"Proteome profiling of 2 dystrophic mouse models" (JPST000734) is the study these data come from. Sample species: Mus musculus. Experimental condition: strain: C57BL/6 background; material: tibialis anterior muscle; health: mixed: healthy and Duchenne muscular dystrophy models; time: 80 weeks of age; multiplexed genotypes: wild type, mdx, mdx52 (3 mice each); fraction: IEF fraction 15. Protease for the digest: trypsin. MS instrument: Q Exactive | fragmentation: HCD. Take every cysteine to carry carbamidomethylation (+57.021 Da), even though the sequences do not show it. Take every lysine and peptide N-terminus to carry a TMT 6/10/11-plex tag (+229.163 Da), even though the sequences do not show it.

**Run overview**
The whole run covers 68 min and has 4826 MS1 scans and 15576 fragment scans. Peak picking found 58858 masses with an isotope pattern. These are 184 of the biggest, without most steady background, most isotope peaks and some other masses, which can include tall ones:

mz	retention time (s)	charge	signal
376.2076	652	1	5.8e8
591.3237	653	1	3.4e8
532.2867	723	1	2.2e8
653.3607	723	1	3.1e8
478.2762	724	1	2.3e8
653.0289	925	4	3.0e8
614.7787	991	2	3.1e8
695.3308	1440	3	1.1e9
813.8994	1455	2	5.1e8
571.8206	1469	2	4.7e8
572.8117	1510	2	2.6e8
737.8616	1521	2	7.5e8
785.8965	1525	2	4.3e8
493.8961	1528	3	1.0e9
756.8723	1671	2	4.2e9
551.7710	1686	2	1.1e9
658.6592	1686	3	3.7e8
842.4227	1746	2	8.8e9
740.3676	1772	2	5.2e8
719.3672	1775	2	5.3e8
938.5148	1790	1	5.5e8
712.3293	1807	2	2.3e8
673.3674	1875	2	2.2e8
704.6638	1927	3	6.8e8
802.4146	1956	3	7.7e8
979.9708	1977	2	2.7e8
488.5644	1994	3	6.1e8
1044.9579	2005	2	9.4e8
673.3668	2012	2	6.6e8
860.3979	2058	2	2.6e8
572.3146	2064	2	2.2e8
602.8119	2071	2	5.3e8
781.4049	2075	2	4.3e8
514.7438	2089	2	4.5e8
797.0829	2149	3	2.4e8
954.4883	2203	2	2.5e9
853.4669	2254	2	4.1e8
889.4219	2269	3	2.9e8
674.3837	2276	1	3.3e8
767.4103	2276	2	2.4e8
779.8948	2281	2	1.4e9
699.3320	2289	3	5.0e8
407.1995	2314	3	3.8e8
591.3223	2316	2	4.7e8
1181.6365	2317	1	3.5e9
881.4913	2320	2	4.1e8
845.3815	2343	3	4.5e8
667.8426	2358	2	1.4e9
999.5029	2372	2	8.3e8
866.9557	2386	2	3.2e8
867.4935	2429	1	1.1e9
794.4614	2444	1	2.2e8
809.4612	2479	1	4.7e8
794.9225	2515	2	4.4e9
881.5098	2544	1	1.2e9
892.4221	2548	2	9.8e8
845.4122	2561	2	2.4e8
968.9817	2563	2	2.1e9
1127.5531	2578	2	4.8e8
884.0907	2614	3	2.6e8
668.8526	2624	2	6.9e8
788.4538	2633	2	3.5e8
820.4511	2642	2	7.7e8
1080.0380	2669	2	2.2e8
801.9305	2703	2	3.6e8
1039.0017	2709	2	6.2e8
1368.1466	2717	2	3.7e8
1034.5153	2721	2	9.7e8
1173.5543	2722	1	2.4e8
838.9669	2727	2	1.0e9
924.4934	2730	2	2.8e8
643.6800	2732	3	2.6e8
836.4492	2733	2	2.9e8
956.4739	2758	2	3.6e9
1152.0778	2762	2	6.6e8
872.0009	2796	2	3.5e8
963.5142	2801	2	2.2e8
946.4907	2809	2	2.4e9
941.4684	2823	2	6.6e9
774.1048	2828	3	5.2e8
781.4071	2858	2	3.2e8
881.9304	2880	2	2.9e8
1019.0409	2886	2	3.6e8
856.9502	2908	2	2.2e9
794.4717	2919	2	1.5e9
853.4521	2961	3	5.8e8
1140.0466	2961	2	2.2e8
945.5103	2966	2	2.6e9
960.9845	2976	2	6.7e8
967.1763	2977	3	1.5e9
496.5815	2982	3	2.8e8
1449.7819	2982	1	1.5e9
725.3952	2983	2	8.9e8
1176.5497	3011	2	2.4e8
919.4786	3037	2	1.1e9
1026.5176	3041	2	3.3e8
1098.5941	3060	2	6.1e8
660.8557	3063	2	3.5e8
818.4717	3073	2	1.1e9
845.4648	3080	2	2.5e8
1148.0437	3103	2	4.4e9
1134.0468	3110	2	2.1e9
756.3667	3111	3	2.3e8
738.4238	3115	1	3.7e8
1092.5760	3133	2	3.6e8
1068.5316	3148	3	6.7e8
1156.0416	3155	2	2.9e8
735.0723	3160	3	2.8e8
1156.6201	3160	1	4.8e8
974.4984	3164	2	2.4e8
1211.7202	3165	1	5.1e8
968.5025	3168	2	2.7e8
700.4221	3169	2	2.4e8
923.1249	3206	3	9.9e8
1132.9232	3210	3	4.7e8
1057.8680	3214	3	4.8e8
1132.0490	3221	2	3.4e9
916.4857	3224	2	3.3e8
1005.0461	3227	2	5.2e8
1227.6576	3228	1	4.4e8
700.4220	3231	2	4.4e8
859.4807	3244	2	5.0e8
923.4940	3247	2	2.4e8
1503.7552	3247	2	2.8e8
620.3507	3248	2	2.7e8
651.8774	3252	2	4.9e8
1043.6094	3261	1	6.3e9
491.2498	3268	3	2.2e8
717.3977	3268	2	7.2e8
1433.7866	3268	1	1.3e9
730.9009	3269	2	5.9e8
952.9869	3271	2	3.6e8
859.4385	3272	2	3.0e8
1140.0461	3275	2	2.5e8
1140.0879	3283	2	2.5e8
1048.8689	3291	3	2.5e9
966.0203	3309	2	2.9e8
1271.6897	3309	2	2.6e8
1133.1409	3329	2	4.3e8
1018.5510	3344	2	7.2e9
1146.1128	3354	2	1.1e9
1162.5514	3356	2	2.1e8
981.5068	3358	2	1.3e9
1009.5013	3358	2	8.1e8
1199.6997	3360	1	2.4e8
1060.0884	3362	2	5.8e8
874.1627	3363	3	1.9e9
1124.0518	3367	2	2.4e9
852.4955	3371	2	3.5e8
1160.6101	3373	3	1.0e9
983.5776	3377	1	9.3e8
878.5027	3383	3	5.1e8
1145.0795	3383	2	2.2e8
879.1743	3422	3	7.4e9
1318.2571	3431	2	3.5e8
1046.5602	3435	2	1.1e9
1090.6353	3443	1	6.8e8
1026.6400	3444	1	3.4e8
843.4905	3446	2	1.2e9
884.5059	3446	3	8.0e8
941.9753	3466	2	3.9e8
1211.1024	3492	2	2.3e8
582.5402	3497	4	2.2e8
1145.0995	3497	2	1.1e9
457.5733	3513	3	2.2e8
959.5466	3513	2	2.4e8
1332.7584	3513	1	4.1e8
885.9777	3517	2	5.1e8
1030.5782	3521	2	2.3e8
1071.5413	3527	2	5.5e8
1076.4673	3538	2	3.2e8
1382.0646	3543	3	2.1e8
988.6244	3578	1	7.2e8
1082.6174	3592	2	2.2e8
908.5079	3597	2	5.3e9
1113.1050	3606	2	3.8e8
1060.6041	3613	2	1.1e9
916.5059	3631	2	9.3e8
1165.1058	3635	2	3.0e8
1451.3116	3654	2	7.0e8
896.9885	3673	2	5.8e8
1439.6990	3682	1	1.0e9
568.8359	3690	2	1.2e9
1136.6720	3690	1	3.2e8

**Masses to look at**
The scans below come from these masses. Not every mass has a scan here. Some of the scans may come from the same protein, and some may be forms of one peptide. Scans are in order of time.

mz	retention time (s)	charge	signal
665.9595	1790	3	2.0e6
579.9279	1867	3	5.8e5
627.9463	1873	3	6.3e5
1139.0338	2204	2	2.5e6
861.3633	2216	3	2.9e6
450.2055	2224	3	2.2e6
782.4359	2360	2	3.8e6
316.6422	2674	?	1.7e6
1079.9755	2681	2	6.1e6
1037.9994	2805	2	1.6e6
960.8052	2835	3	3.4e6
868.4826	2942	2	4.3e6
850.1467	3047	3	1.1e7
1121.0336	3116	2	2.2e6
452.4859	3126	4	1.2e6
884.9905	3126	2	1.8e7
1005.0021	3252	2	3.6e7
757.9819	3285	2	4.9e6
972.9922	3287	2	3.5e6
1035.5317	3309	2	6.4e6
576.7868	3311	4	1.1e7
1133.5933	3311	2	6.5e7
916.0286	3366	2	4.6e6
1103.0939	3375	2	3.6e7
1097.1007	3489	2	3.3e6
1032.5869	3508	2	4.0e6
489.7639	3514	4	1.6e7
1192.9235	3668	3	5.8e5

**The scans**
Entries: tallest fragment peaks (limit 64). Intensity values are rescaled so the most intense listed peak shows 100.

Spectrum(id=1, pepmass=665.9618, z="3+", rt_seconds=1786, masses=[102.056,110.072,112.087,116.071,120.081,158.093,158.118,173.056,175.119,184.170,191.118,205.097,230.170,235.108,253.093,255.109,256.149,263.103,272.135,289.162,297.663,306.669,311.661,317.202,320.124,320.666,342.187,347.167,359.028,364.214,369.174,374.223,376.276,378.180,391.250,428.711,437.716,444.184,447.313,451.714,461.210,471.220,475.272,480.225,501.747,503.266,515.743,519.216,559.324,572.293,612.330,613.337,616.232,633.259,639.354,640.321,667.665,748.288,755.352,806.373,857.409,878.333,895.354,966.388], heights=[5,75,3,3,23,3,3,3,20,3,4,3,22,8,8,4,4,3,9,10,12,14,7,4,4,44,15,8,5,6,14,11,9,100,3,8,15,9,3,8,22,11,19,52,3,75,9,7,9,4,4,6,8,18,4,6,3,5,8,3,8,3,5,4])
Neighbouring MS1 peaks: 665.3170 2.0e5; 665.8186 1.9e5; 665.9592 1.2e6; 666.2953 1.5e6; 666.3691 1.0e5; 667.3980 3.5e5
Annotation:
* 102.056 = immonium E
* 110.072 = immonium H
* 112.087 = immonium R-NH3
* 120.081 = immonium F
* 173.056 = DG internal
* 205.097 = FG internal
* 230.170 = tag ion
* 235.108 = DF-CO internal
* 253.093 = HD internal
* 263.103 = DF internal
* 272.135 = y_2-NH3
* 289.162 = y_2
* 311.661 = b_4-H2O++
* 317.202 = b_1
* 320.124 = DFG internal
* 320.666 = b_4++
* 369.174 = b_5-H2O++
* 374.223 = b_2
* 378.180 = b_5++
* 444.184 = y_4-NH3
* 451.714 = b_6++
* 461.210 = y_4
* 471.220 = b_7-H2O++
* 475.272 = a_3
* 480.225 = b_7++
* 503.266 = b_3
* 515.743 = b_8++
* 519.216 = y_10++
* 612.330 = a_4
* 616.232 = y_6-NH3
* 633.259 = y_6
* 640.321 = b_4
* 748.288 = y_7
* 755.352 = b_5
* 878.333 = y_8-NH3
* 895.354 = y_8
* 966.388 = y_9
Best match: SGEHDFGAAFDGDGDRN (confidence 99%)
From: Phosphoglucomutase-1 (Pgm1, Q9D0F9)

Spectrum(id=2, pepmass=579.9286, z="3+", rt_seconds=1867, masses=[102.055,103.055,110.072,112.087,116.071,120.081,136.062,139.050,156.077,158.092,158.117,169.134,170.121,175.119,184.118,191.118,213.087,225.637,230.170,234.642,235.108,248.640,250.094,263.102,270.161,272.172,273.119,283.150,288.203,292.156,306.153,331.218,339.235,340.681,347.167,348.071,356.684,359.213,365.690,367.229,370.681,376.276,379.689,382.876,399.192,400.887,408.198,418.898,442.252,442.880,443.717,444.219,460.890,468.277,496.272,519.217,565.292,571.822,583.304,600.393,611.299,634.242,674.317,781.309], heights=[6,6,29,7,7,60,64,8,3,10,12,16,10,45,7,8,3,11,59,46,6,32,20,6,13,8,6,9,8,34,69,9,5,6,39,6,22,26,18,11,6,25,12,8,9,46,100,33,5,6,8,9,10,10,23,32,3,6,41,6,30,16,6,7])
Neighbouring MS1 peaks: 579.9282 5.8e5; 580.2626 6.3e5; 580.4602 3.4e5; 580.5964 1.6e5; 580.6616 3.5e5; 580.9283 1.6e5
Annotation:
* 102.055 = immonium E
* 110.072 = immonium H
* 112.087 = immonium R-NH3
* 120.081 = immonium F
* 158.092 = y_1-NH3
* 175.119 = y_1
* 230.170 = tag ion
* 235.108 = DF-CO internal
* 248.640 = b_2++
* 263.102 = DF internal
* 273.119 = y_2-NH3
* 306.153 = b_3++
* 331.218 = a_1
* 347.167 = y_3
* 359.213 = b_1
* 370.681 = b_4-H2O++
* 379.689 = b_4++
* 399.192 = b_5-H2O++
* 408.198 = b_5++
* 443.717 = b_6++
* 444.219 = b_6++ isotope
* 468.277 = a_2
* 496.272 = b_2
* 519.217 = y_5
* 583.304 = a_3
* 611.299 = b_3
* 634.242 = y_6
* 781.309 = y_7
Best match: EHDFGAAFDGDGDR (confidence 99%)
From: Phosphoglucomutase-1 (Pgm1, Q9D0F9)

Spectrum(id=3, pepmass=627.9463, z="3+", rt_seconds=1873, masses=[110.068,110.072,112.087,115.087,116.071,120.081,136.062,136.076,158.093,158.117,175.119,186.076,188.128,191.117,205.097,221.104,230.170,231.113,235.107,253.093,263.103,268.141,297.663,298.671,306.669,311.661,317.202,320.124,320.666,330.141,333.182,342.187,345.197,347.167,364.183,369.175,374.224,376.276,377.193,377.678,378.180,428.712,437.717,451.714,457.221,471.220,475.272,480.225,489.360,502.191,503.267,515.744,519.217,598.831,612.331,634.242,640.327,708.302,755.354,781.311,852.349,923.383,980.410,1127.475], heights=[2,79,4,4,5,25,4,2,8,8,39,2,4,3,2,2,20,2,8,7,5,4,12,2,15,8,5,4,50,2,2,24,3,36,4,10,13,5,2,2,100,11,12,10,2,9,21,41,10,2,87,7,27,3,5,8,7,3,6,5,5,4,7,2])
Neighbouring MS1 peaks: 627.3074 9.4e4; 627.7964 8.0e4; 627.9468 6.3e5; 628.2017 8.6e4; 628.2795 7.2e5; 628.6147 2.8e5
Against scan 1, this peptide measures about 114.05 Da lighter. Recurring here: scan 1's b_3, b_4, b_4++, b_5, b_5++, b_6++, b_7++ and b_8++. Shifted by that mass: that scan's y_2 to 175.119 (y_1 here), y_4 to 347.167 (y_3 here), y_6 to 519.217 (y_5 here), y_7 to 634.242 (y_6 here), y_8 to 781.311 (y_7 here).
Annotation:
* 110.072 = immonium H
* 112.087 = immonium R-NH3
* 120.081 = immonium F
* 158.093 = y_1-NH3
* 175.119 = y_1
* 205.097 = FG internal
* 230.170 = tag ion
* 235.107 = DF-CO internal
* 253.093 = HD internal
* 263.103 = DF internal
* 311.661 = b_4-H2O++
* 317.202 = b_1
* 320.124 = DFG internal
* 320.666 = b_4++
* 330.141 = y_3-NH3
* 347.167 = y_3
* 369.175 = b_5-H2O++
* 374.224 = b_2
* 378.180 = b_5++
* 451.714 = b_6++
* 471.220 = b_7-H2O++
* 475.272 = a_3
* 480.225 = b_7++
* 502.191 = y_5-NH3
* 503.267 = b_3
* 515.744 = b_8++
* 519.217 = y_5
* 612.331 = a_4
* 634.242 = y_6
* 640.327 = b_4
* 755.354 = b_5
* 781.311 = y_7
* 852.349 = y_8
* 923.383 = y_9
* 980.410 = y_10
* 1127.475 = y_11
Best match: SGEHDFGAAFDGDGDR (confidence 99%)
From: Phosphoglucomutase-1 (Pgm1, Q9D0F9)

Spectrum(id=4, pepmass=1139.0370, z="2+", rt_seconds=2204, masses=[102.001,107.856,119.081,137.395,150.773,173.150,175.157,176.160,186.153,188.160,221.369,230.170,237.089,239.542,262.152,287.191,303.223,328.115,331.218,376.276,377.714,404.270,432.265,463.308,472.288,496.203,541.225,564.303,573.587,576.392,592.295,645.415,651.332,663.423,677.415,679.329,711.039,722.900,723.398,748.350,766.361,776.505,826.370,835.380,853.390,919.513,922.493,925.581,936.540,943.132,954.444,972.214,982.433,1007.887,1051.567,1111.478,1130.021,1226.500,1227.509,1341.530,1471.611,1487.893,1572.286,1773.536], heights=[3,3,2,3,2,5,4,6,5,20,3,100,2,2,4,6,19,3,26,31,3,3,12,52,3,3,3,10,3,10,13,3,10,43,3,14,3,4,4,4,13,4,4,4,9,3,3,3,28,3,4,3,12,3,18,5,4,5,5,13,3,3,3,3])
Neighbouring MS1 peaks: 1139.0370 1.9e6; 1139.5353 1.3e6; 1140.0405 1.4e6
Annotation:
* 230.170 = tag ion
* 303.223 = a_1
* 331.218 = b_1
* 376.276 = y_1
* 404.270 = a_2
* 432.265 = b_2
* 463.308 = y_2
* 564.303 = a_3
* 576.392 = y_3
* 592.295 = b_3
* 645.415 = y_4-H2O
* 651.332 = a_4
* 663.423 = y_4
* 679.329 = b_4
* 748.350 = b_5-H2O
* 766.361 = b_5
* 776.505 = y_5
* 835.380 = b_6-H2O
* 853.390 = b_6
* 919.513 = y_6-NH3
* 936.540 = y_6
* 954.444 = a_7
* 982.433 = b_7
* 1051.567 = y_7
* 1111.478 = b_8
* 1130.021 = p-H2O++
* 1226.500 = b_9
* 1227.509 = b_9 isotope
* 1341.530 = b_10
Best match: TTCSSSEEDDCISLSK (confidence 99%)
From: Mitochondrial fission regulator 1-like (Mtfr1l, Q9CWE0)

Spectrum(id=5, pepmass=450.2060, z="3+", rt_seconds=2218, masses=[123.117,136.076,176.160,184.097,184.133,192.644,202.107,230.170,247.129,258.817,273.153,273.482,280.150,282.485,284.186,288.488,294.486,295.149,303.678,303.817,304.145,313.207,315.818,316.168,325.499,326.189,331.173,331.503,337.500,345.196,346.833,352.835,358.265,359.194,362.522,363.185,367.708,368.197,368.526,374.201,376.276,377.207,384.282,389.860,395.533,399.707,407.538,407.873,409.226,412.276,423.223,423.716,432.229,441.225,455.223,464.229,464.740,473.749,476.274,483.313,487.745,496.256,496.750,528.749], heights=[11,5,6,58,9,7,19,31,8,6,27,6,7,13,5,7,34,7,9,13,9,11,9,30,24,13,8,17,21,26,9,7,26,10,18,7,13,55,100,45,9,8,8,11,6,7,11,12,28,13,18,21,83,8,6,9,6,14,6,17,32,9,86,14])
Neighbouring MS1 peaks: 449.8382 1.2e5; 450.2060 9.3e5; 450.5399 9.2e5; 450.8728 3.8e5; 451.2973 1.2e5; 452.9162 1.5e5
Annotation: -
Best match: no reliable match

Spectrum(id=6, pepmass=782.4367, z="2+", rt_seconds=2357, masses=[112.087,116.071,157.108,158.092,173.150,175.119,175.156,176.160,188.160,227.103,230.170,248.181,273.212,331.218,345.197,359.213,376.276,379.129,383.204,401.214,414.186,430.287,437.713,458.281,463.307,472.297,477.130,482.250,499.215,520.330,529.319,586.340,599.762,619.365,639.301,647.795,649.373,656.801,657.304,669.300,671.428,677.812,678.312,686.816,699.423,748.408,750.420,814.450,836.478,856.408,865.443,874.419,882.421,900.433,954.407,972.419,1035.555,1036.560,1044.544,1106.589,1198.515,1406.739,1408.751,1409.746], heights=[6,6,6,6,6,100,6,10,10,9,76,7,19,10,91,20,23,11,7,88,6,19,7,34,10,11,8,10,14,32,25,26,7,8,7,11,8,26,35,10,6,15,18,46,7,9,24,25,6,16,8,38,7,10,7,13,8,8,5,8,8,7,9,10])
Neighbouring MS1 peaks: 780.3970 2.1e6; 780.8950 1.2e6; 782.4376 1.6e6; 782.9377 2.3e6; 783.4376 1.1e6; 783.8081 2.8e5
Annotation:
* 230.170 = tag ion
* 345.197 = b_1
* 376.276 = y_1
* 430.287 = a_2
* 458.281 = b_2
* 463.307 = y_2
* 520.330 = y_3
* 529.319 = b_3
* 586.340 = b_4
* 649.373 = y_4
* 671.428 = a_5
* 699.423 = b_5
* 750.420 = y_5
* 814.450 = b_6
* 865.443 = y_6
* 1035.555 = y_8
* 1036.560 = y_8 isotope
* 1044.544 = b_8
* 1106.589 = y_9
Best match: DIAGLDTEGSK (confidence 99%)
From: C-Jun-amino-terminal kinase-interacting protein 4 (Spag9, Q58A65)

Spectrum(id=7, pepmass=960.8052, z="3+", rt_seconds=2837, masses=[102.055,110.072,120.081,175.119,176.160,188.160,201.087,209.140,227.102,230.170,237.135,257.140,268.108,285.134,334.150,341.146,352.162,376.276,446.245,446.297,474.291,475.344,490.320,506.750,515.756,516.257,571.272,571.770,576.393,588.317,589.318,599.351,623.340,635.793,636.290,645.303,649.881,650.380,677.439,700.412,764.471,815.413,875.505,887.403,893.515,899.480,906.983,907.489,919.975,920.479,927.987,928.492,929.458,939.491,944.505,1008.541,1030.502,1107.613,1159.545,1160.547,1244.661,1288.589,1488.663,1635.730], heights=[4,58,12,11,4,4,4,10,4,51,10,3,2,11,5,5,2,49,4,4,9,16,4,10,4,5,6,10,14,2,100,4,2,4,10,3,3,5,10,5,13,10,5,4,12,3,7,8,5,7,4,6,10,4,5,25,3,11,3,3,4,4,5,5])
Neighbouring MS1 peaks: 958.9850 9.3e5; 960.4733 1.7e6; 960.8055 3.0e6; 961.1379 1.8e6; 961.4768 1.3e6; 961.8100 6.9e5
Annotation:
* 102.055 = immonium E
* 110.072 = immonium H
* 120.081 = immonium F
* 201.087 = EA internal
* 209.140 = HV-CO internal
* 227.102 = PE internal
* 230.170 = tag ion
* 237.135 = HV internal
* 257.140 = FH-CO internal
* 285.134 = FH internal
* 341.146 = PEN internal
* 352.162 = HVD internal
* 376.276 = y_1
* 446.297 = a_2
* 474.291 = b_2
* 475.344 = y_2
* 576.393 = y_3
* 589.318 = b_3
* 677.439 = y_4
* 764.471 = y_5
* 815.413 = b_5
* 875.505 = y_6-H2O
* 893.515 = y_6
* 929.458 = b_6
* 1008.541 = y_7
* 1030.502 = b_7
* 1107.613 = y_8
* 1159.545 = b_8
* 1160.547 = b_8 isotope
* 1244.661 = y_9
* 1288.589 = b_9
* 1488.663 = b_11
* 1635.730 = b_12
Best match: PFDPENTEEAEFHVDESTTVK picked at isotope +1 (confidence 90%)

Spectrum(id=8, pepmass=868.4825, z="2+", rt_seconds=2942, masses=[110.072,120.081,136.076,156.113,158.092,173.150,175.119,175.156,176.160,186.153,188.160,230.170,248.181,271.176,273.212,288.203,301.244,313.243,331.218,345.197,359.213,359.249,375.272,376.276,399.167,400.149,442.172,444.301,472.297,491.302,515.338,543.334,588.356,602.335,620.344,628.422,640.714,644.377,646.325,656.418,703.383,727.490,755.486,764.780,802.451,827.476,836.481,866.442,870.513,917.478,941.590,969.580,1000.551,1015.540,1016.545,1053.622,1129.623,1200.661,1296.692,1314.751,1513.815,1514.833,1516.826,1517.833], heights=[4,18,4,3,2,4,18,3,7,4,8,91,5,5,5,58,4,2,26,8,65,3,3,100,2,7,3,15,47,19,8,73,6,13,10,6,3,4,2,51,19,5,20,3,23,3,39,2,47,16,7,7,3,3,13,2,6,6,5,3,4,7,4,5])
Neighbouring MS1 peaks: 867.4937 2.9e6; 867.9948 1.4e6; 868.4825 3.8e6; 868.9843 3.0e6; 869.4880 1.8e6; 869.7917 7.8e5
Annotation:
* 230.170 = tag ion
* 331.218 = a_1
* 359.213 = b_1
* 359.249 = y_1-NH3
* 376.276 = y_1
* 444.301 = a_2
* 472.297 = b_2
* 491.302 = y_2
* 515.338 = a_3
* 543.334 = b_3
* 602.335 = y_3-H2O
* 620.344 = y_3
* 628.422 = a_4
* 656.418 = b_4
* 703.383 = y_4-CH4SO
* 727.490 = a_5
* 755.486 = b_5
* 802.451 = y_5-CH4SO
* 836.481 = p-CH4SO++
* 866.442 = y_5
* 870.513 = b_6
* 917.478 = y_6-CH4SO
* 941.590 = a_7
* 969.580 = b_7
* 1016.545 = y_7-CH4SO
* 1129.623 = y_8-CH4SO
* 1200.661 = y_9-CH4SO
* 1296.692 = b_10-CH4SO
Best match: ELALVDVM(+15.99)EDK (confidence 99%)
From: L-lactate dehydrogenase A chain (Ldha, P06151)

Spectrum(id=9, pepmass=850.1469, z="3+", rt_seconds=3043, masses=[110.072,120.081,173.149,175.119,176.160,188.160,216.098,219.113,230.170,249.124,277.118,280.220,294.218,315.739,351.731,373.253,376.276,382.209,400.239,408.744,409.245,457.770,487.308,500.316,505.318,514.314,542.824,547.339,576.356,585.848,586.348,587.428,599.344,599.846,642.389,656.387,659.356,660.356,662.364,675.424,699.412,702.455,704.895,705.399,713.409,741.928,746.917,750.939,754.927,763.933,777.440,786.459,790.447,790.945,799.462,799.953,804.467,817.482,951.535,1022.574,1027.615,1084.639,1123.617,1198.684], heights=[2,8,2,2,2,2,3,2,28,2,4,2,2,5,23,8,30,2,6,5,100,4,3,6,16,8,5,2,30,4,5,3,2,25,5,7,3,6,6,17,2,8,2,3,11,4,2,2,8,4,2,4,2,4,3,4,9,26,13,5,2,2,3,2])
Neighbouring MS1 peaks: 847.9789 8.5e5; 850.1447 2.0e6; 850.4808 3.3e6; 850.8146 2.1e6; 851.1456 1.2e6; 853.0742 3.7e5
Annotation:
* 120.081 = immonium F
* 216.098 = NT internal
* 219.113 = AF internal
* 230.170 = tag ion
* 249.124 = FE-CO internal
* 277.118 = FE internal
* 294.218 = b_1++
* 351.731 = b_2++
* 376.276 = y_1
* 382.209 = PIGN internal
* 400.239 = b_3-H2O++
* 409.245 = b_3++
* 457.770 = b_4++
* 487.308 = y_2-H2O
* 505.318 = y_2
* 514.314 = b_5++
* 542.824 = b_6++
* 576.356 = y_3
* 587.428 = b_1
* 599.846 = b_7++
* 656.387 = b_8++
* 675.424 = y_4
* 702.455 = b_2
* 704.895 = b_9-NH3++
* 705.399 = b_9-NH3++ isotope
* 713.409 = b_9++
* 754.927 = b_10-H2O++
* 763.933 = b_10++
* 786.459 = y_5-H2O
* 790.447 = b_11-H2O++
* 790.945 = b_11-NH3++
* 804.467 = y_5
* 817.482 = b_3
* 951.535 = y_6
* 1022.574 = y_7
* 1027.615 = b_5
* 1084.639 = b_6
* 1123.617 = y_8
* 1198.684 = b_7
Best match: KDDPIGNLNTAFEVAEK (confidence 99%)
From: Alpha-actinin-3 (Actn3, O88990)

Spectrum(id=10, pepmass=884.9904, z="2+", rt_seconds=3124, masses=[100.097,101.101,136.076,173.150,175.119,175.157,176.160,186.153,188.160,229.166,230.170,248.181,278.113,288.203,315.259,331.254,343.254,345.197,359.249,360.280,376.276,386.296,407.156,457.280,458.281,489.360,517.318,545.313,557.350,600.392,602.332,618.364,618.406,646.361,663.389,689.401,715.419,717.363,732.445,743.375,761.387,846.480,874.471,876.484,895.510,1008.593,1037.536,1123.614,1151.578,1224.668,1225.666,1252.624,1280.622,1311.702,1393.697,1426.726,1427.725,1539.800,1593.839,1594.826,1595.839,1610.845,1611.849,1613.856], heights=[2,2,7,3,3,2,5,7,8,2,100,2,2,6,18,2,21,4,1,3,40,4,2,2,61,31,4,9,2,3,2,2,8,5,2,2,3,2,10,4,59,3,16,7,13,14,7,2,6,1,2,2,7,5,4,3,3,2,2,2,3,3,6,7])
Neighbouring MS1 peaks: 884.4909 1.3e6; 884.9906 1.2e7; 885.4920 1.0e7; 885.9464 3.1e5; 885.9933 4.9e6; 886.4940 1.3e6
Annotation:
* 136.076 = immonium Y
* 230.170 = tag ion
* 278.113 = YN internal
* 315.259 = a_1
* 343.254 = b_1
* 359.249 = y_1-NH3
* 376.276 = y_1
* 407.156 = YNE internal
* 458.281 = b_2
* 489.360 = y_2
* 517.318 = a_3
* 545.313 = b_3
* 600.392 = y_3-H2O
* 618.364 = a_4
* 618.406 = y_3
* 646.361 = b_4
* 715.419 = y_4-NH3
* 732.445 = y_4
* 743.375 = b_5-H2O
* 761.387 = b_5
* 846.480 = a_6
* 874.471 = b_6
* 876.484 = p-NH3++
* 895.510 = y_5
* 1008.593 = y_6
* 1037.536 = b_7
* 1123.614 = y_7
* 1151.578 = b_8
* 1224.668 = y_8
* 1225.666 = y_8 isotope
* 1252.624 = a_9
* 1280.622 = b_9
* 1311.702 = y_9
* 1393.697 = b_10
* 1426.726 = y_10
* 1427.725 = y_10 isotope
Best match: LDSTDIYNELK (confidence 99%)
From: Tripeptidyl-peptidase 2 (Tpp2, Q64514)

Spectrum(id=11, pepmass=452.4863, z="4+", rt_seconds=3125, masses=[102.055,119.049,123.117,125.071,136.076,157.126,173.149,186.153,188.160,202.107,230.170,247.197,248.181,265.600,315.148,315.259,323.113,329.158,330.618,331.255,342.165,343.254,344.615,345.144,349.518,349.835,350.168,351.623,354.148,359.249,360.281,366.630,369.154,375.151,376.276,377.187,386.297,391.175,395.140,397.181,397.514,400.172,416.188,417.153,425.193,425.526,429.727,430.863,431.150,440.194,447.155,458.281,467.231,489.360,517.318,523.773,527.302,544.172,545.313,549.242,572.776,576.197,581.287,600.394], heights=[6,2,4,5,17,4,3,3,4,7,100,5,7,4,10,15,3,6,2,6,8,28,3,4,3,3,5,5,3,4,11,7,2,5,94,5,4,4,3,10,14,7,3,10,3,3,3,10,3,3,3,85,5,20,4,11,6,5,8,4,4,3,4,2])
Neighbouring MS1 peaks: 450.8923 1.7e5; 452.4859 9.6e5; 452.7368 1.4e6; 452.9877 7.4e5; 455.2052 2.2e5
Compared with scan 10, the neutral mass is about 37.95 Da heavier. Recurring here: that scan's b_1, b_2, b_3, y_1 and y_2.
Annotation:
* 136.076 = immonium Y
* 230.170 = tag ion
* 315.259 = a_1
* 343.254 = b_1
* 359.249 = y_1-NH3
* 376.276 = y_1
* 377.187 = y_4-NH3++
* 458.281 = b_2
* 467.231 = y_5++
* 489.360 = y_2
* 517.318 = a_3
* 523.773 = y_6++
* 527.302 = b_3-H2O
* 545.313 = b_3
* 572.776 = y_7-NH3++
* 581.287 = y_7++
Best match: LDSTDIYNELK plus a calcium ion in place of two protons (+37.947 Da), site not determined (confidence 90%)
From: Tripeptidyl-peptidase 2 (Tpp2, Q64514)

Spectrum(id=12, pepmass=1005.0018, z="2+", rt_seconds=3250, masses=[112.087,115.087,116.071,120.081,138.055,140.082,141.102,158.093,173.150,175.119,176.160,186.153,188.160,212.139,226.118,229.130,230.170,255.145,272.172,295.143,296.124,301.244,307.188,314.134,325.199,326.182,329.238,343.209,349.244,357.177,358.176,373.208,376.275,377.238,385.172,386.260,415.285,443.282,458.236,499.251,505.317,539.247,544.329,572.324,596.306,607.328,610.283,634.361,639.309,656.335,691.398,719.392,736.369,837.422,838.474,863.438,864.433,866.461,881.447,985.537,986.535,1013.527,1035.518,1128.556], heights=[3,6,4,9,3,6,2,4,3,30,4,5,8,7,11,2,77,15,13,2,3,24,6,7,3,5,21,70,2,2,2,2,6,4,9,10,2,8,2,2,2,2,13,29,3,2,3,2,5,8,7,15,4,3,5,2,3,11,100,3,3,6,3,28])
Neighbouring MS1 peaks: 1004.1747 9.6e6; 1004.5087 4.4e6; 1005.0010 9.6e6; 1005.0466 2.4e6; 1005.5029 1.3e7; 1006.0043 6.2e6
Annotation:
* 112.087 = immonium R-NH3
* 120.081 = immonium F
* 158.093 = y_1-NH3
* 175.119 = y_1
* 226.118 = PQ internal
* 230.170 = tag ion
* 255.145 = y_2-NH3
* 272.172 = y_2
* 295.143 = FF internal
* 296.124 = PTD-H2O internal
* 301.244 = a_1
* 314.134 = PTD internal
* 325.199 = y_3-H2O
* 326.182 = y_3-NH3
* 329.238 = b_1
* 343.209 = y_3
* 385.172 = PTDA internal
* 386.260 = b_2
* 415.285 = a_3
* 443.282 = b_3
* 458.236 = y_4
* 539.247 = PQPTD internal
* 544.329 = a_4
* 572.324 = b_4
* 610.283 = PQPTDA internal
* 639.309 = y_6-NH3
* 656.335 = y_6
* 691.398 = a_5
* 719.392 = b_5
* 863.438 = y_8-H2O
* 866.461 = b_6
* 881.447 = y_8
* 985.537 = a_7
* 986.535 = a_7 isotope
* 1013.527 = b_7
* 1128.556 = b_8
Best match: VGGEFFFDPQPTDAPR (confidence 99%)
From: Oxidoreductase NAD-binding domain-containing protein 1 (Oxnad1, Q8VE38)
Another precursor seems to contribute: FTEELADLQVEEK, charge 2, m/z 1005.05; its peaks: y_1 376.275, y_2 505.317, b_3 607.328, y_3 634.361, b_4 736.369, b_7 1035.518

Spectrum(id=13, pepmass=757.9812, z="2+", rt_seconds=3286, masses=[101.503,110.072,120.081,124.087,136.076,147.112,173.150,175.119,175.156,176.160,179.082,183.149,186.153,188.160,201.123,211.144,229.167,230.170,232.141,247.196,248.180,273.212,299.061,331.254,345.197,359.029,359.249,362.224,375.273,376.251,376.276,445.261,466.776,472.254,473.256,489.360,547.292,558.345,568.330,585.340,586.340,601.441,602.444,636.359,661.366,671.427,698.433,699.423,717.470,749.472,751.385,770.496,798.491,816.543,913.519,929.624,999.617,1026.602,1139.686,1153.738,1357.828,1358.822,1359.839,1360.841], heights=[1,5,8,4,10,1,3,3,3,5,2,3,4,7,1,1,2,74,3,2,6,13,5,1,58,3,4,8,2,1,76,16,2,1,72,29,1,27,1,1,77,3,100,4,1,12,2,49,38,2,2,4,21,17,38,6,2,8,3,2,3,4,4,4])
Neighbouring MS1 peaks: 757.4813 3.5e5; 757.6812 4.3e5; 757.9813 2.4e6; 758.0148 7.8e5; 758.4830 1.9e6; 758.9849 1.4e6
Annotation:
* 230.170 = tag ion
* 345.197 = b_1
* 359.249 = y_1-NH3
* 376.276 = y_1
* 445.261 = a_2
* 473.256 = b_2
* 489.360 = y_2
* 558.345 = a_3
* 568.330 = b_3-H2O
* 586.340 = b_3
* 602.444 = y_3
* 671.427 = a_4
* 699.423 = b_4
* 717.470 = y_4
* 749.472 = p-NH3++
* 770.496 = a_5
* 798.491 = b_5
* 816.543 = y_5
* 913.519 = b_6
* 929.624 = y_6
* 1026.602 = b_7
* 1139.686 = b_8
* 1153.738 = y_8-NH3
Best match: DQLIVDLLK (confidence 99%)
From: L-lactate dehydrogenase A chain (Ldha, P06151) (or a close relative)

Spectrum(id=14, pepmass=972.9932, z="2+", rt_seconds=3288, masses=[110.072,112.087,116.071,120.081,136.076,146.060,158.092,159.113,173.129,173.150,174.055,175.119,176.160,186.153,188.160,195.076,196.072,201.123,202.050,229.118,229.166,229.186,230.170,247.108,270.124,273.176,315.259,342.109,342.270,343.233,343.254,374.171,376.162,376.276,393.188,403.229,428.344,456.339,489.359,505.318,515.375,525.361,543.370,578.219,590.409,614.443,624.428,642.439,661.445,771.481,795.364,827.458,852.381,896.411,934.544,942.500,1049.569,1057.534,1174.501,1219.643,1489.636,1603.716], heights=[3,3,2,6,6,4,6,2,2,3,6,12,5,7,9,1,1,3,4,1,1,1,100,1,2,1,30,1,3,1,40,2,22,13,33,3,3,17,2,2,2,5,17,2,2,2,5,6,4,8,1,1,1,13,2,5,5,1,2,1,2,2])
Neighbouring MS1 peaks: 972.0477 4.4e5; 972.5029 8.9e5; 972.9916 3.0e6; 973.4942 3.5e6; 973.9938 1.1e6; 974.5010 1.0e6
Annotation:
* 112.087 = immonium R-NH3
* 136.076 = immonium Y
* 158.092 = y_1-NH3
* 173.129 = IS-CO internal
* 175.119 = y_1
* 201.123 = IS internal
* 229.118 = VE internal
* 230.170 = tag ion
* 315.259 = a_1
* 343.254 = b_1
* 376.162 = y_2-NH3
* 393.188 = y_2
* 428.344 = a_2
* 456.339 = b_2
* 515.375 = a_3
* 525.361 = b_3-H2O
* 543.370 = b_3
* 578.219 = y_4-NH3
* 614.443 = a_4
* 624.428 = b_4-H2O
* 642.439 = b_4
* 771.481 = b_5
* 795.364 = y_6
* 896.411 = y_7
* 934.544 = b_6
* 1049.569 = b_7
* 1174.501 = y_9
* 1219.643 = b_9-H2O
* 1489.636 = y_12
Best match: IISVEYDTSLSDW(+31.99)R (confidence 90%)
From: Protein SERAC1 (Serac1, Q3U213)

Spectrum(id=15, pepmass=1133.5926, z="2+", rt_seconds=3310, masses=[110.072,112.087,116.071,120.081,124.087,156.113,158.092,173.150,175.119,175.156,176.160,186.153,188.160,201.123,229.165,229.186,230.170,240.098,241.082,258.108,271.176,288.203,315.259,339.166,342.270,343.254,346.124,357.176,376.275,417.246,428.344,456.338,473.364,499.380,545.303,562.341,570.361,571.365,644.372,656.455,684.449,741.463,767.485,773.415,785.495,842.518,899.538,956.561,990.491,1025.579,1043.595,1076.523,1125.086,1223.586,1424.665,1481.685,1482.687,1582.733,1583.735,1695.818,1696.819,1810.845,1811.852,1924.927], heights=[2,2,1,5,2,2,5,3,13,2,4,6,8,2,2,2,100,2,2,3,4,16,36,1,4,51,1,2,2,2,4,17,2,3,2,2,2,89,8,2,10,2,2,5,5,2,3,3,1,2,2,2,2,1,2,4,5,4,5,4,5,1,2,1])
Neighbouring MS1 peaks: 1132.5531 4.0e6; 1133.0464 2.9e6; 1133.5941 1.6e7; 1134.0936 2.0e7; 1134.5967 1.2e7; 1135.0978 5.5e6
Annotation:
* 112.087 = immonium R-NH3
* 120.081 = immonium F
* 158.092 = y_1-NH3
* 175.119 = y_1
* 230.170 = tag ion
* 240.098 = QE-H2O internal
* 258.108 = QE internal
* 271.176 = y_2-NH3
* 288.203 = y_2
* 315.259 = a_1
* 339.166 = EVQ-H2O internal
* 343.254 = b_1
* 346.124 = SEE internal
* 357.176 = EVQ internal
* 417.246 = y_3
* 428.344 = a_2
* 456.338 = b_2
* 545.303 = y_4
* 571.365 = b_3
* 644.372 = y_5
* 656.455 = a_4
* 684.449 = b_4
* 767.485 = b_5-H2O
* 773.415 = y_6
* 785.495 = b_5
* 842.518 = b_6
* 899.538 = b_7
* 956.561 = b_8
* 1025.579 = b_9-H2O
* 1043.595 = b_9
* 1076.523 = y_9
* 1125.086 = p-NH3++
* 1223.586 = y_10
* 1424.665 = y_13
* 1481.685 = y_14
* 1482.687 = y_14 isotope
* 1582.733 = y_15
* 1583.735 = y_15 isotope
* 1695.818 = y_16
* 1696.819 = y_16 isotope
* 1810.845 = y_17
* 1811.852 = y_17 isotope
Best match: IIDITGGGSFSSEEVQELR (confidence 99%)
From: Phosphorylase b kinase gamma catalytic chain, skeletal muscle/heart isoform (Phkg1, P07934)

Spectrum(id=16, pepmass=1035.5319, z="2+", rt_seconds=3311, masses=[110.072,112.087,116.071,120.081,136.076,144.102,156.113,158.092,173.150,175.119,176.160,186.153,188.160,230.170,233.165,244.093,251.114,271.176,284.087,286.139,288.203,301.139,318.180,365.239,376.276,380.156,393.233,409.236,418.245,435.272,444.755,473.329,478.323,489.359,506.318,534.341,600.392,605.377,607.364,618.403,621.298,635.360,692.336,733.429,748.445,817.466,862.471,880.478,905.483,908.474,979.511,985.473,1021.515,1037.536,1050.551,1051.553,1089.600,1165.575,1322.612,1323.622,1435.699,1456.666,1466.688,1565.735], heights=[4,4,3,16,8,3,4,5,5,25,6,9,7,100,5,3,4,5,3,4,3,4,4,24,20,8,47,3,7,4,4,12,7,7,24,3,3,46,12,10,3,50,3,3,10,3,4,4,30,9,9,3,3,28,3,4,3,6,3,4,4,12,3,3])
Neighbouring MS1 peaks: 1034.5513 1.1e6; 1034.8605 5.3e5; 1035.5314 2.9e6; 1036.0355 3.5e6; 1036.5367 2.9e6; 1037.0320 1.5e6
Annotation:
* 112.087 = immonium R-NH3
* 120.081 = immonium F
* 136.076 = immonium Y
* 158.092 = y_1-NH3
* 175.119 = y_1
* 230.170 = tag ion
* 244.093 = QD internal
* 271.176 = y_2-NH3
* 286.139 = DAV internal
* 288.203 = y_2
* 318.180 = AVF internal
* 365.239 = a_1
* 393.233 = b_1
* 418.245 = y_3-NH3
* 435.272 = y_3
* 478.323 = a_2
* 506.318 = b_2
* 534.341 = y_4
* 605.377 = y_5
* 607.364 = a_3
* 635.360 = b_3
* 748.445 = b_4
* 880.478 = a_5
* 905.483 = y_8
* 908.474 = b_5
* 979.511 = b_6
* 1050.551 = b_7
* 1165.575 = b_8
* 1322.612 = y_12
* 1323.622 = y_12 isotope
* 1435.699 = y_13
Best match: YLEICAADGQDAVFLR (confidence 99%)
From: Alpha-1-syntrophin (Snta1, Q61234)

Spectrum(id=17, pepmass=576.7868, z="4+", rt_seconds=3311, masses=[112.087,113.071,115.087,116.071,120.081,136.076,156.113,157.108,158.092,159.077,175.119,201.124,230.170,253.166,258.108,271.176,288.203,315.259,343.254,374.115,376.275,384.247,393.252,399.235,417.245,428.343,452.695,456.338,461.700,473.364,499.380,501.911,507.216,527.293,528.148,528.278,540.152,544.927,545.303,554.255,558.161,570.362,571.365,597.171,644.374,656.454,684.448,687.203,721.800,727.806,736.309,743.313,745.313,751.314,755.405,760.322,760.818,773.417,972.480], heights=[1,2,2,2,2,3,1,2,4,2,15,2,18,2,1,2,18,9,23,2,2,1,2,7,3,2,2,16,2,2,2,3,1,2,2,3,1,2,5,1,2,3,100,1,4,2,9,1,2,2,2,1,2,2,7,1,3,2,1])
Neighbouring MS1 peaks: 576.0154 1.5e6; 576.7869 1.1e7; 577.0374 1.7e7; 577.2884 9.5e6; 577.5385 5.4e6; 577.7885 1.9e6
Compared with scan 15, the neutral mass is about 37.95 Da heavier. Shared peaks include scan 15's b_3, b_4, y_1, y_2, y_3, y_4, y_5 and y_6.
Annotation:
* 112.087 = immonium R-NH3
* 120.081 = immonium F
* 157.108 = y_1-H2O
* 158.092 = y_1-NH3
* 159.077 = TG internal
* 175.119 = y_1
* 230.170 = tag ion
* 258.108 = QE internal
* 271.176 = y_2-NH3
* 288.203 = y_2
* 315.259 = a_1
* 343.254 = b_1
* 399.235 = y_3-H2O
* 417.245 = y_3
* 428.343 = a_2
* 456.338 = b_2
* 461.700 = y_7-H2O++
* 527.293 = y_4-H2O
* 528.278 = y_4-NH3
* 545.303 = y_4
* 571.365 = b_3
* 644.374 = y_5
* 656.454 = a_4
* 684.448 = b_4
* 751.314 = y_14-H2O++
* 755.405 = y_6-H2O
* 760.322 = y_14++
* 760.818 = y_14++ isotope
* 773.417 = y_6
Best match: IIDITGGGSFSSEEVQELR with a calcium ion in place of two protons (+37.947 Da) (unlocalised) (confidence 90%)
From: Phosphorylase b kinase gamma catalytic chain, skeletal muscle/heart isoform (Phkg1, P07934)

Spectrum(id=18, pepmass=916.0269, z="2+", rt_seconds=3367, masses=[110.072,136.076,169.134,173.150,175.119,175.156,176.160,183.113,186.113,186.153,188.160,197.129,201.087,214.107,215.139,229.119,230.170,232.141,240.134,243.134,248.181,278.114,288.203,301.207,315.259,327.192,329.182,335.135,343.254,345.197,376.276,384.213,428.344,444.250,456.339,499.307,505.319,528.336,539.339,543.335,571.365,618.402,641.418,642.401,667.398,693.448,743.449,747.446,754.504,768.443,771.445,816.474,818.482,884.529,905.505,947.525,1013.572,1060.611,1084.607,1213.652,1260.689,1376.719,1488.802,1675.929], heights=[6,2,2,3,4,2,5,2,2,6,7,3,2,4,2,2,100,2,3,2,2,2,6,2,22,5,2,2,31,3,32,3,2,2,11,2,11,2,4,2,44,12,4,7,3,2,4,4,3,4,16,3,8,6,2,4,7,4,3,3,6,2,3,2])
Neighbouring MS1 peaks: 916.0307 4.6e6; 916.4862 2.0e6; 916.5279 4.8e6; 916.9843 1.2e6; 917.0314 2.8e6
Annotation:
* 201.087 = AE internal
* 215.139 = EL-CO internal
* 229.119 = LD internal
* 230.170 = tag ion
* 243.134 = EL internal
* 315.259 = a_1
* 343.254 = b_1
* 376.276 = y_1
* 428.344 = a_2
* 456.339 = b_2
* 505.319 = y_2
* 571.365 = b_3
* 618.402 = y_3
* 642.401 = b_4
* 743.449 = a_5
* 747.446 = y_4
* 771.445 = b_5
* 818.482 = y_5
* 884.529 = b_6
* 947.525 = y_6
* 1013.572 = b_7
* 1060.611 = y_7
* 1084.607 = b_8
* 1213.652 = b_9
* 1260.689 = y_9
* 1488.802 = y_11
Best match: ILDAELEAELEK (confidence 99%)
From: Charged multivesicular body protein 7 (Chmp7, Q8R1T1)

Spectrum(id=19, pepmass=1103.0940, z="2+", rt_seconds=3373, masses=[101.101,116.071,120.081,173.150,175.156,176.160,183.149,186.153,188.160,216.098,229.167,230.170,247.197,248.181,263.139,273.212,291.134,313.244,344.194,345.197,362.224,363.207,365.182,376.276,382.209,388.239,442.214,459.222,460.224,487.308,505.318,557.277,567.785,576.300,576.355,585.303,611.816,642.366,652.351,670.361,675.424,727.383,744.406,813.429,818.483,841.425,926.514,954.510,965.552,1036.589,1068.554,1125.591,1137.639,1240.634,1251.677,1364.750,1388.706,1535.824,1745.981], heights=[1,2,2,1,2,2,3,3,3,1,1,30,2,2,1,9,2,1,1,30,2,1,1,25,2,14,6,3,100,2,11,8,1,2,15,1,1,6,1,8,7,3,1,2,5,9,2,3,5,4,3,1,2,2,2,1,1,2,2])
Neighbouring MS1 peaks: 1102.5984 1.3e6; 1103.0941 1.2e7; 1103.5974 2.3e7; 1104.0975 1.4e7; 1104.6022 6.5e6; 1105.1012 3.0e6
Relative to scan 9, this peptide measures about 343.25 Da lighter. Shared peaks include scan 9's y_1, y_2, y_3 and y_4.
Annotation:
* 120.081 = immonium F
* 216.098 = NT internal
* 230.170 = tag ion
* 263.139 = FE(+14.02)-CO internal
* 291.134 = FE(+14.02) internal
* 345.197 = b_1
* 376.276 = y_1
* 382.209 = PIGN internal
* 442.214 = b_2-H2O
* 460.224 = b_2
* 487.308 = y_2-H2O
* 505.318 = y_2
* 557.277 = b_3
* 576.355 = y_3
* 642.366 = a_4
* 652.351 = b_4-H2O
* 670.361 = b_4
* 675.424 = y_4
* 727.383 = b_5
* 813.429 = a_6
* 818.483 = y_5
* 841.425 = b_6
* 926.514 = a_7
* 954.510 = b_7
* 965.552 = y_6
* 1036.589 = y_7
* 1068.554 = b_8
* 1137.639 = y_8
* 1240.634 = b_10
* 1251.677 = y_9
* 1364.750 = y_10
* 1535.824 = y_12
Best match: DDPIGNLNTAFE(+14.02)VAEK (confidence 90%)
From: Alpha-actinin-3 (Actn3, O88990)

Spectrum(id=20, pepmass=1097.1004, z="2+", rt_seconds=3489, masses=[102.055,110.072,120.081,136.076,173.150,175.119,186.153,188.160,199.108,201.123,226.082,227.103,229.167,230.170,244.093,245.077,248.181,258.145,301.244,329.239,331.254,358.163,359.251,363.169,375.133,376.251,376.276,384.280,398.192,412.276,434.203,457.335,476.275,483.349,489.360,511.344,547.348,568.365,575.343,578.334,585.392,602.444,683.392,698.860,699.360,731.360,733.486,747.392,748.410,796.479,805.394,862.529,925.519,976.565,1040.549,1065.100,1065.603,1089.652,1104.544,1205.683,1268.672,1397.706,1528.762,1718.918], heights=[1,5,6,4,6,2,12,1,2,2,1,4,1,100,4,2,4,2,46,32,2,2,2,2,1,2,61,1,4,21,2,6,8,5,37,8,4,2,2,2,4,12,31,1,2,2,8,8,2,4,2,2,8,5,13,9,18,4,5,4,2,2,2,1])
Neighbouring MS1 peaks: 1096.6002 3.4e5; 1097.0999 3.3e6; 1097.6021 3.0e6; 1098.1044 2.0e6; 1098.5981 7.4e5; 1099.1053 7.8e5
Annotation:
* 102.055 = immonium E
* 226.082 = NE-H2O internal
* 230.170 = tag ion
* 244.093 = NE internal
* 245.077 = ED internal
* 301.244 = a_1
* 329.239 = b_1
* 358.163 = DLE internal
* 359.251 = y_1-NH3
* 375.133 = NEM internal
* 376.276 = y_1
* 412.276 = b_2-CH4SO
* 476.275 = b_2
* 489.360 = y_2
* 511.344 = b_3-CH4SO
* 547.348 = a_3
* 568.365 = b_4-CH4SO
* 575.343 = b_3
* 602.444 = y_3
* 683.392 = b_5-CH4SO
* 733.486 = y_4
* 747.392 = b_5
* 796.479 = b_6-CH4SO
* 862.529 = y_5
* 925.519 = b_7-CH4SO
* 976.565 = y_6
* 1040.549 = b_8-CH4SO
* 1065.100 = p-CH4SO++
* 1065.603 = p-CH4SO++ isotope
* 1089.652 = y_7
* 1104.544 = b_8
Best match: VM(+15.99)VGDLEDINEMIIK (confidence 99%)
From: Dystrophin (Dmd, P11531)

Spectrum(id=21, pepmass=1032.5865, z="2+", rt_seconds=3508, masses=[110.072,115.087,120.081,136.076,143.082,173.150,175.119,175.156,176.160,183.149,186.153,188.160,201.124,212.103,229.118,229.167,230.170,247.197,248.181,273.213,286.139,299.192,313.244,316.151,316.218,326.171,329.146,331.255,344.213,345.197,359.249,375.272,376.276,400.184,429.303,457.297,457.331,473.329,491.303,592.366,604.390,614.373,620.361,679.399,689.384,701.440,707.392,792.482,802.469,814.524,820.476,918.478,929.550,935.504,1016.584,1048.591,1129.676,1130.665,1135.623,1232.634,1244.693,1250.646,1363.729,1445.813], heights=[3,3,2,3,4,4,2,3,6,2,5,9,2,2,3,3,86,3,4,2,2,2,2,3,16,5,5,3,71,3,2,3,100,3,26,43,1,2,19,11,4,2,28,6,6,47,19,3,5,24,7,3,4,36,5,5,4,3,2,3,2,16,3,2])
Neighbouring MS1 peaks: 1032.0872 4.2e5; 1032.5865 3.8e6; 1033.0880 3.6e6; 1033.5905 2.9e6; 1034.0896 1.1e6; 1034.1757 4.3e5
Annotation:
* 136.076 = immonium Y
* 201.124 = SL internal
* 229.118 = LD internal
* 230.170 = tag ion
* 316.151 = SLD internal
* 316.218 = a_1
* 326.171 = DLP internal
* 344.213 = b_1
* 359.249 = y_1-NH3
* 376.276 = y_1
* 429.303 = a_2
* 457.297 = b_2
* 491.303 = y_2
* 592.366 = a_3
* 604.390 = y_3
* 620.361 = b_3
* 679.399 = y_10++
* 689.384 = b_4-H2O
* 701.440 = y_4
* 707.392 = b_4
* 792.482 = a_5
* 802.469 = b_5-H2O
* 814.524 = y_5
* 820.476 = b_5
* 918.478 = b_6-NH3
* 929.550 = y_6
* 935.504 = b_6
* 1016.584 = y_7
* 1048.591 = b_7
* 1129.676 = y_8
* 1135.623 = b_8
* 1232.634 = b_9-H2O
* 1244.693 = y_9
* 1250.646 = b_9
* 1363.729 = b_10
Best match: NLYSLDLSDLPLDK (confidence 99%)
From: Ral GTPase-activating protein subunit alpha-1 (Ralgapa1, Q6GYP7)

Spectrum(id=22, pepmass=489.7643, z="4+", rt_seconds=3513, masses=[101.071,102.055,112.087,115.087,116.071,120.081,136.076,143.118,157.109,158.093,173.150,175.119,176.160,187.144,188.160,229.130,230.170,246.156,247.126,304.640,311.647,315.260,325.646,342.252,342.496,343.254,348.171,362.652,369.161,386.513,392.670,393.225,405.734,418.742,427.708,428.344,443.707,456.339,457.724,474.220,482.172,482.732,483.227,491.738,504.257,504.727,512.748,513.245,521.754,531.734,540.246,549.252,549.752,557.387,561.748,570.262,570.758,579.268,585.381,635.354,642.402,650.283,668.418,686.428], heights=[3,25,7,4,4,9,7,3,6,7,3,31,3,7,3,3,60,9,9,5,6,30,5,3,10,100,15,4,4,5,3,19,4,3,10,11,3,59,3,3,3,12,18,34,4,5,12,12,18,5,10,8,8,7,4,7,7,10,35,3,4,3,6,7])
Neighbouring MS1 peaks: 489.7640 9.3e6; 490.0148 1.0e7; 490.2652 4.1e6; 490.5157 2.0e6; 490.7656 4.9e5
Annotation:
* 101.071 = immonium Q
* 102.055 = immonium E
* 112.087 = immonium R-NH3
* 120.081 = immonium F
* 157.109 = y_1-H2O
* 158.093 = y_1-NH3
* 175.119 = y_1
* 229.130 = y_2-NH3
* 230.170 = tag ion
* 246.156 = y_2
* 315.260 = a_1
* 343.254 = b_1
* 392.670 = y_6-NH3++
* 393.225 = y_3
* 428.344 = a_2
* 456.339 = b_2
* 457.724 = y_7++
* 512.748 = y_8-H2O++
* 513.245 = y_8-NH3++
* 521.754 = y_8++
* 557.387 = a_3
* 570.262 = y_9-H2O++
* 570.758 = y_9-NH3++
* 579.268 = y_9++
* 585.381 = b_3
* 668.418 = b_4-H2O
* 686.428 = b_4
Best match: LLETIDQLQLEFAR + a calcium ion in place of two protons (+37.947 Da) (site open) (confidence 90%)
From: Alpha-actinin-3 (Actn3, O88990)

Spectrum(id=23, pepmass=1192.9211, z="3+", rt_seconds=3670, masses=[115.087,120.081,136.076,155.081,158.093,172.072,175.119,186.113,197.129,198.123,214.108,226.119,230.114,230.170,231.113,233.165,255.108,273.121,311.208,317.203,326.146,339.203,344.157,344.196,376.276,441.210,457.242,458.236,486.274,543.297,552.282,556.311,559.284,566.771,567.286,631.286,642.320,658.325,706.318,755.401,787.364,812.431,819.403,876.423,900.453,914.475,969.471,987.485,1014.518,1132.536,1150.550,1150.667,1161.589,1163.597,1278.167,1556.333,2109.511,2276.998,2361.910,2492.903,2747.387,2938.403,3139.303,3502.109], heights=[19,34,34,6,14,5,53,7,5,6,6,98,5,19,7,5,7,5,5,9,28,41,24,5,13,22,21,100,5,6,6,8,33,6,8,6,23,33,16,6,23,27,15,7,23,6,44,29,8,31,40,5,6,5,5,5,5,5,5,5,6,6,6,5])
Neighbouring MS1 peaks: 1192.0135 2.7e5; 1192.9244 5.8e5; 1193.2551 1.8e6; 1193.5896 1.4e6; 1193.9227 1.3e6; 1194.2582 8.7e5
Annotation:
* 120.081 = immonium F
* 136.076 = immonium Y
* 155.081 = PG internal
* 158.093 = y_1-NH3
* 175.119 = y_1
* 198.123 = PQ-CO internal
* 226.119 = PQ internal
* 230.114 = TAG internal
* 230.170 = tag ion
* 317.203 = b_1
* 339.203 = PQL internal
* 344.157 = y_3-NH3
* 441.210 = y_4-NH3
* 458.236 = y_4
* 486.274 = PQLF internal
* 543.297 = b_3
* 559.284 = y_5
* 642.320 = y_6-CH4SO
* 658.325 = b_4
* 706.318 = y_6
* 755.401 = y_7-CH4SO
* 787.364 = b_5
* 812.431 = y_8-CH4SO
* 819.403 = y_7
* 876.423 = y_8
* 900.453 = b_6
* 969.471 = b_7-H2O
* 987.485 = b_7
* 1014.518 = y_10-CH4SO
* 1132.536 = b_8-H2O
* 1150.550 = b_8
* 1161.589 = y_11-CH4SO
Best match: SPEDELSYPQLFTAGMLSGVFTTGIM(+15.99)TPGER (confidence 90%)
From: Mitochondrial carnitine/acylcarnitine carrier protein (Slc25a20, Q9Z2Z6)

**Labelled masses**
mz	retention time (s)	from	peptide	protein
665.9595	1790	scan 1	SGEHDFGAAFDGDGDRN	Pgm1
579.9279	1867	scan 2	EHDFGAAFDGDGDR	Pgm1
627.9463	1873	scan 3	SGEHDFGAAFDGDGDR	Pgm1
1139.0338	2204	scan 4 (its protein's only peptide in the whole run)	TTCSSSEEDDCISLSK	Mtfr1l (rests on one peptide)
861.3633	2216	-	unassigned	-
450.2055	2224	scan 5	unassigned	-
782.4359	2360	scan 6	DIAGLDTEGSK	Spag9
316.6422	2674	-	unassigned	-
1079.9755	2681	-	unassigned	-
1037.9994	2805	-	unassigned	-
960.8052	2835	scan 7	PFDPENTEEAEFHVDESTTVK picked at isotope +1	-
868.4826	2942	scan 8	ELALVDVM(+15.99)EDK	Ldha
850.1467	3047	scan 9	KDDPIGNLNTAFEVAEK	Actn3
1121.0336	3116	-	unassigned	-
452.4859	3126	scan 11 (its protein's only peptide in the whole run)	LDSTDIYNELK + a calcium ion in place of two protons (+37.947 Da) (site open)	Tpp2 (rests on one peptide)
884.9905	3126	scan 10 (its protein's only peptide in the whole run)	LDSTDIYNELK	Tpp2 (rests on one peptide)
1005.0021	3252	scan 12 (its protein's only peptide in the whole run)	VGGEFFFDPQPTDAPR	Oxnad1 (rests on one peptide)
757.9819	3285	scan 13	DQLIVDLLK	Ldha (or a close relative)
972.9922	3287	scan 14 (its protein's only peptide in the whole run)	IISVEYDTSLSDW(+31.99)R	Serac1 (rests on one peptide)
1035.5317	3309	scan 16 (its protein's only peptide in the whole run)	YLEICAADGQDAVFLR	Snta1 (rests on one peptide)
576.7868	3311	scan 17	IIDITGGGSFSSEEVQELR, carrying a calcium ion in place of two protons (+37.947 Da) at an undetermined site	Phkg1
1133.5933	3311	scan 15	IIDITGGGSFSSEEVQELR	Phkg1
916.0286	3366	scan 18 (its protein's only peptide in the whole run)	ILDAELEAELEK	Chmp7 (rests on one peptide)
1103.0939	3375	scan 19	DDPIGNLNTAFE(+14.02)VAEK	Actn3
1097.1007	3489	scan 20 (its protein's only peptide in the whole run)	VM(+15.99)VGDLEDINEMIIK	Dmd (rests on one peptide)
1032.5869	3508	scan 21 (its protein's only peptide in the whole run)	NLYSLDLSDLPLDK	Ralgapa1 (rests on one peptide)
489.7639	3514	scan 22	LLETIDQLQLEFAR with a calcium ion in place of two protons (+37.947 Da); the site is not settled	Actn3
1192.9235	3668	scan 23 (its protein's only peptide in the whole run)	SPEDELSYPQLFTAGMLSGVFTTGIM(+15.99)TPGER	Slc25a20 (rests on one peptide)

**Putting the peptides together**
- Scans 1, 2 and 3: 3 peptides of Phosphoglucomutase-1 (Pgm1, Q9D0F9). These scans cover residues 278-294 of its 562 residues.
- Scans 8 and 13: 2 peptides of L-lactate dehydrogenase A chain (Ldha, P06151). These scans cover residues 6-14 and 47-57 of its 332 residues. 1 of the peptides could also come from a close relative.
- Scans 9, 19 and 22: 3 peptides of Alpha-actinin-3 (Actn3, O88990). These scans cover residues 211-227 and 516-529 of its 900 residues.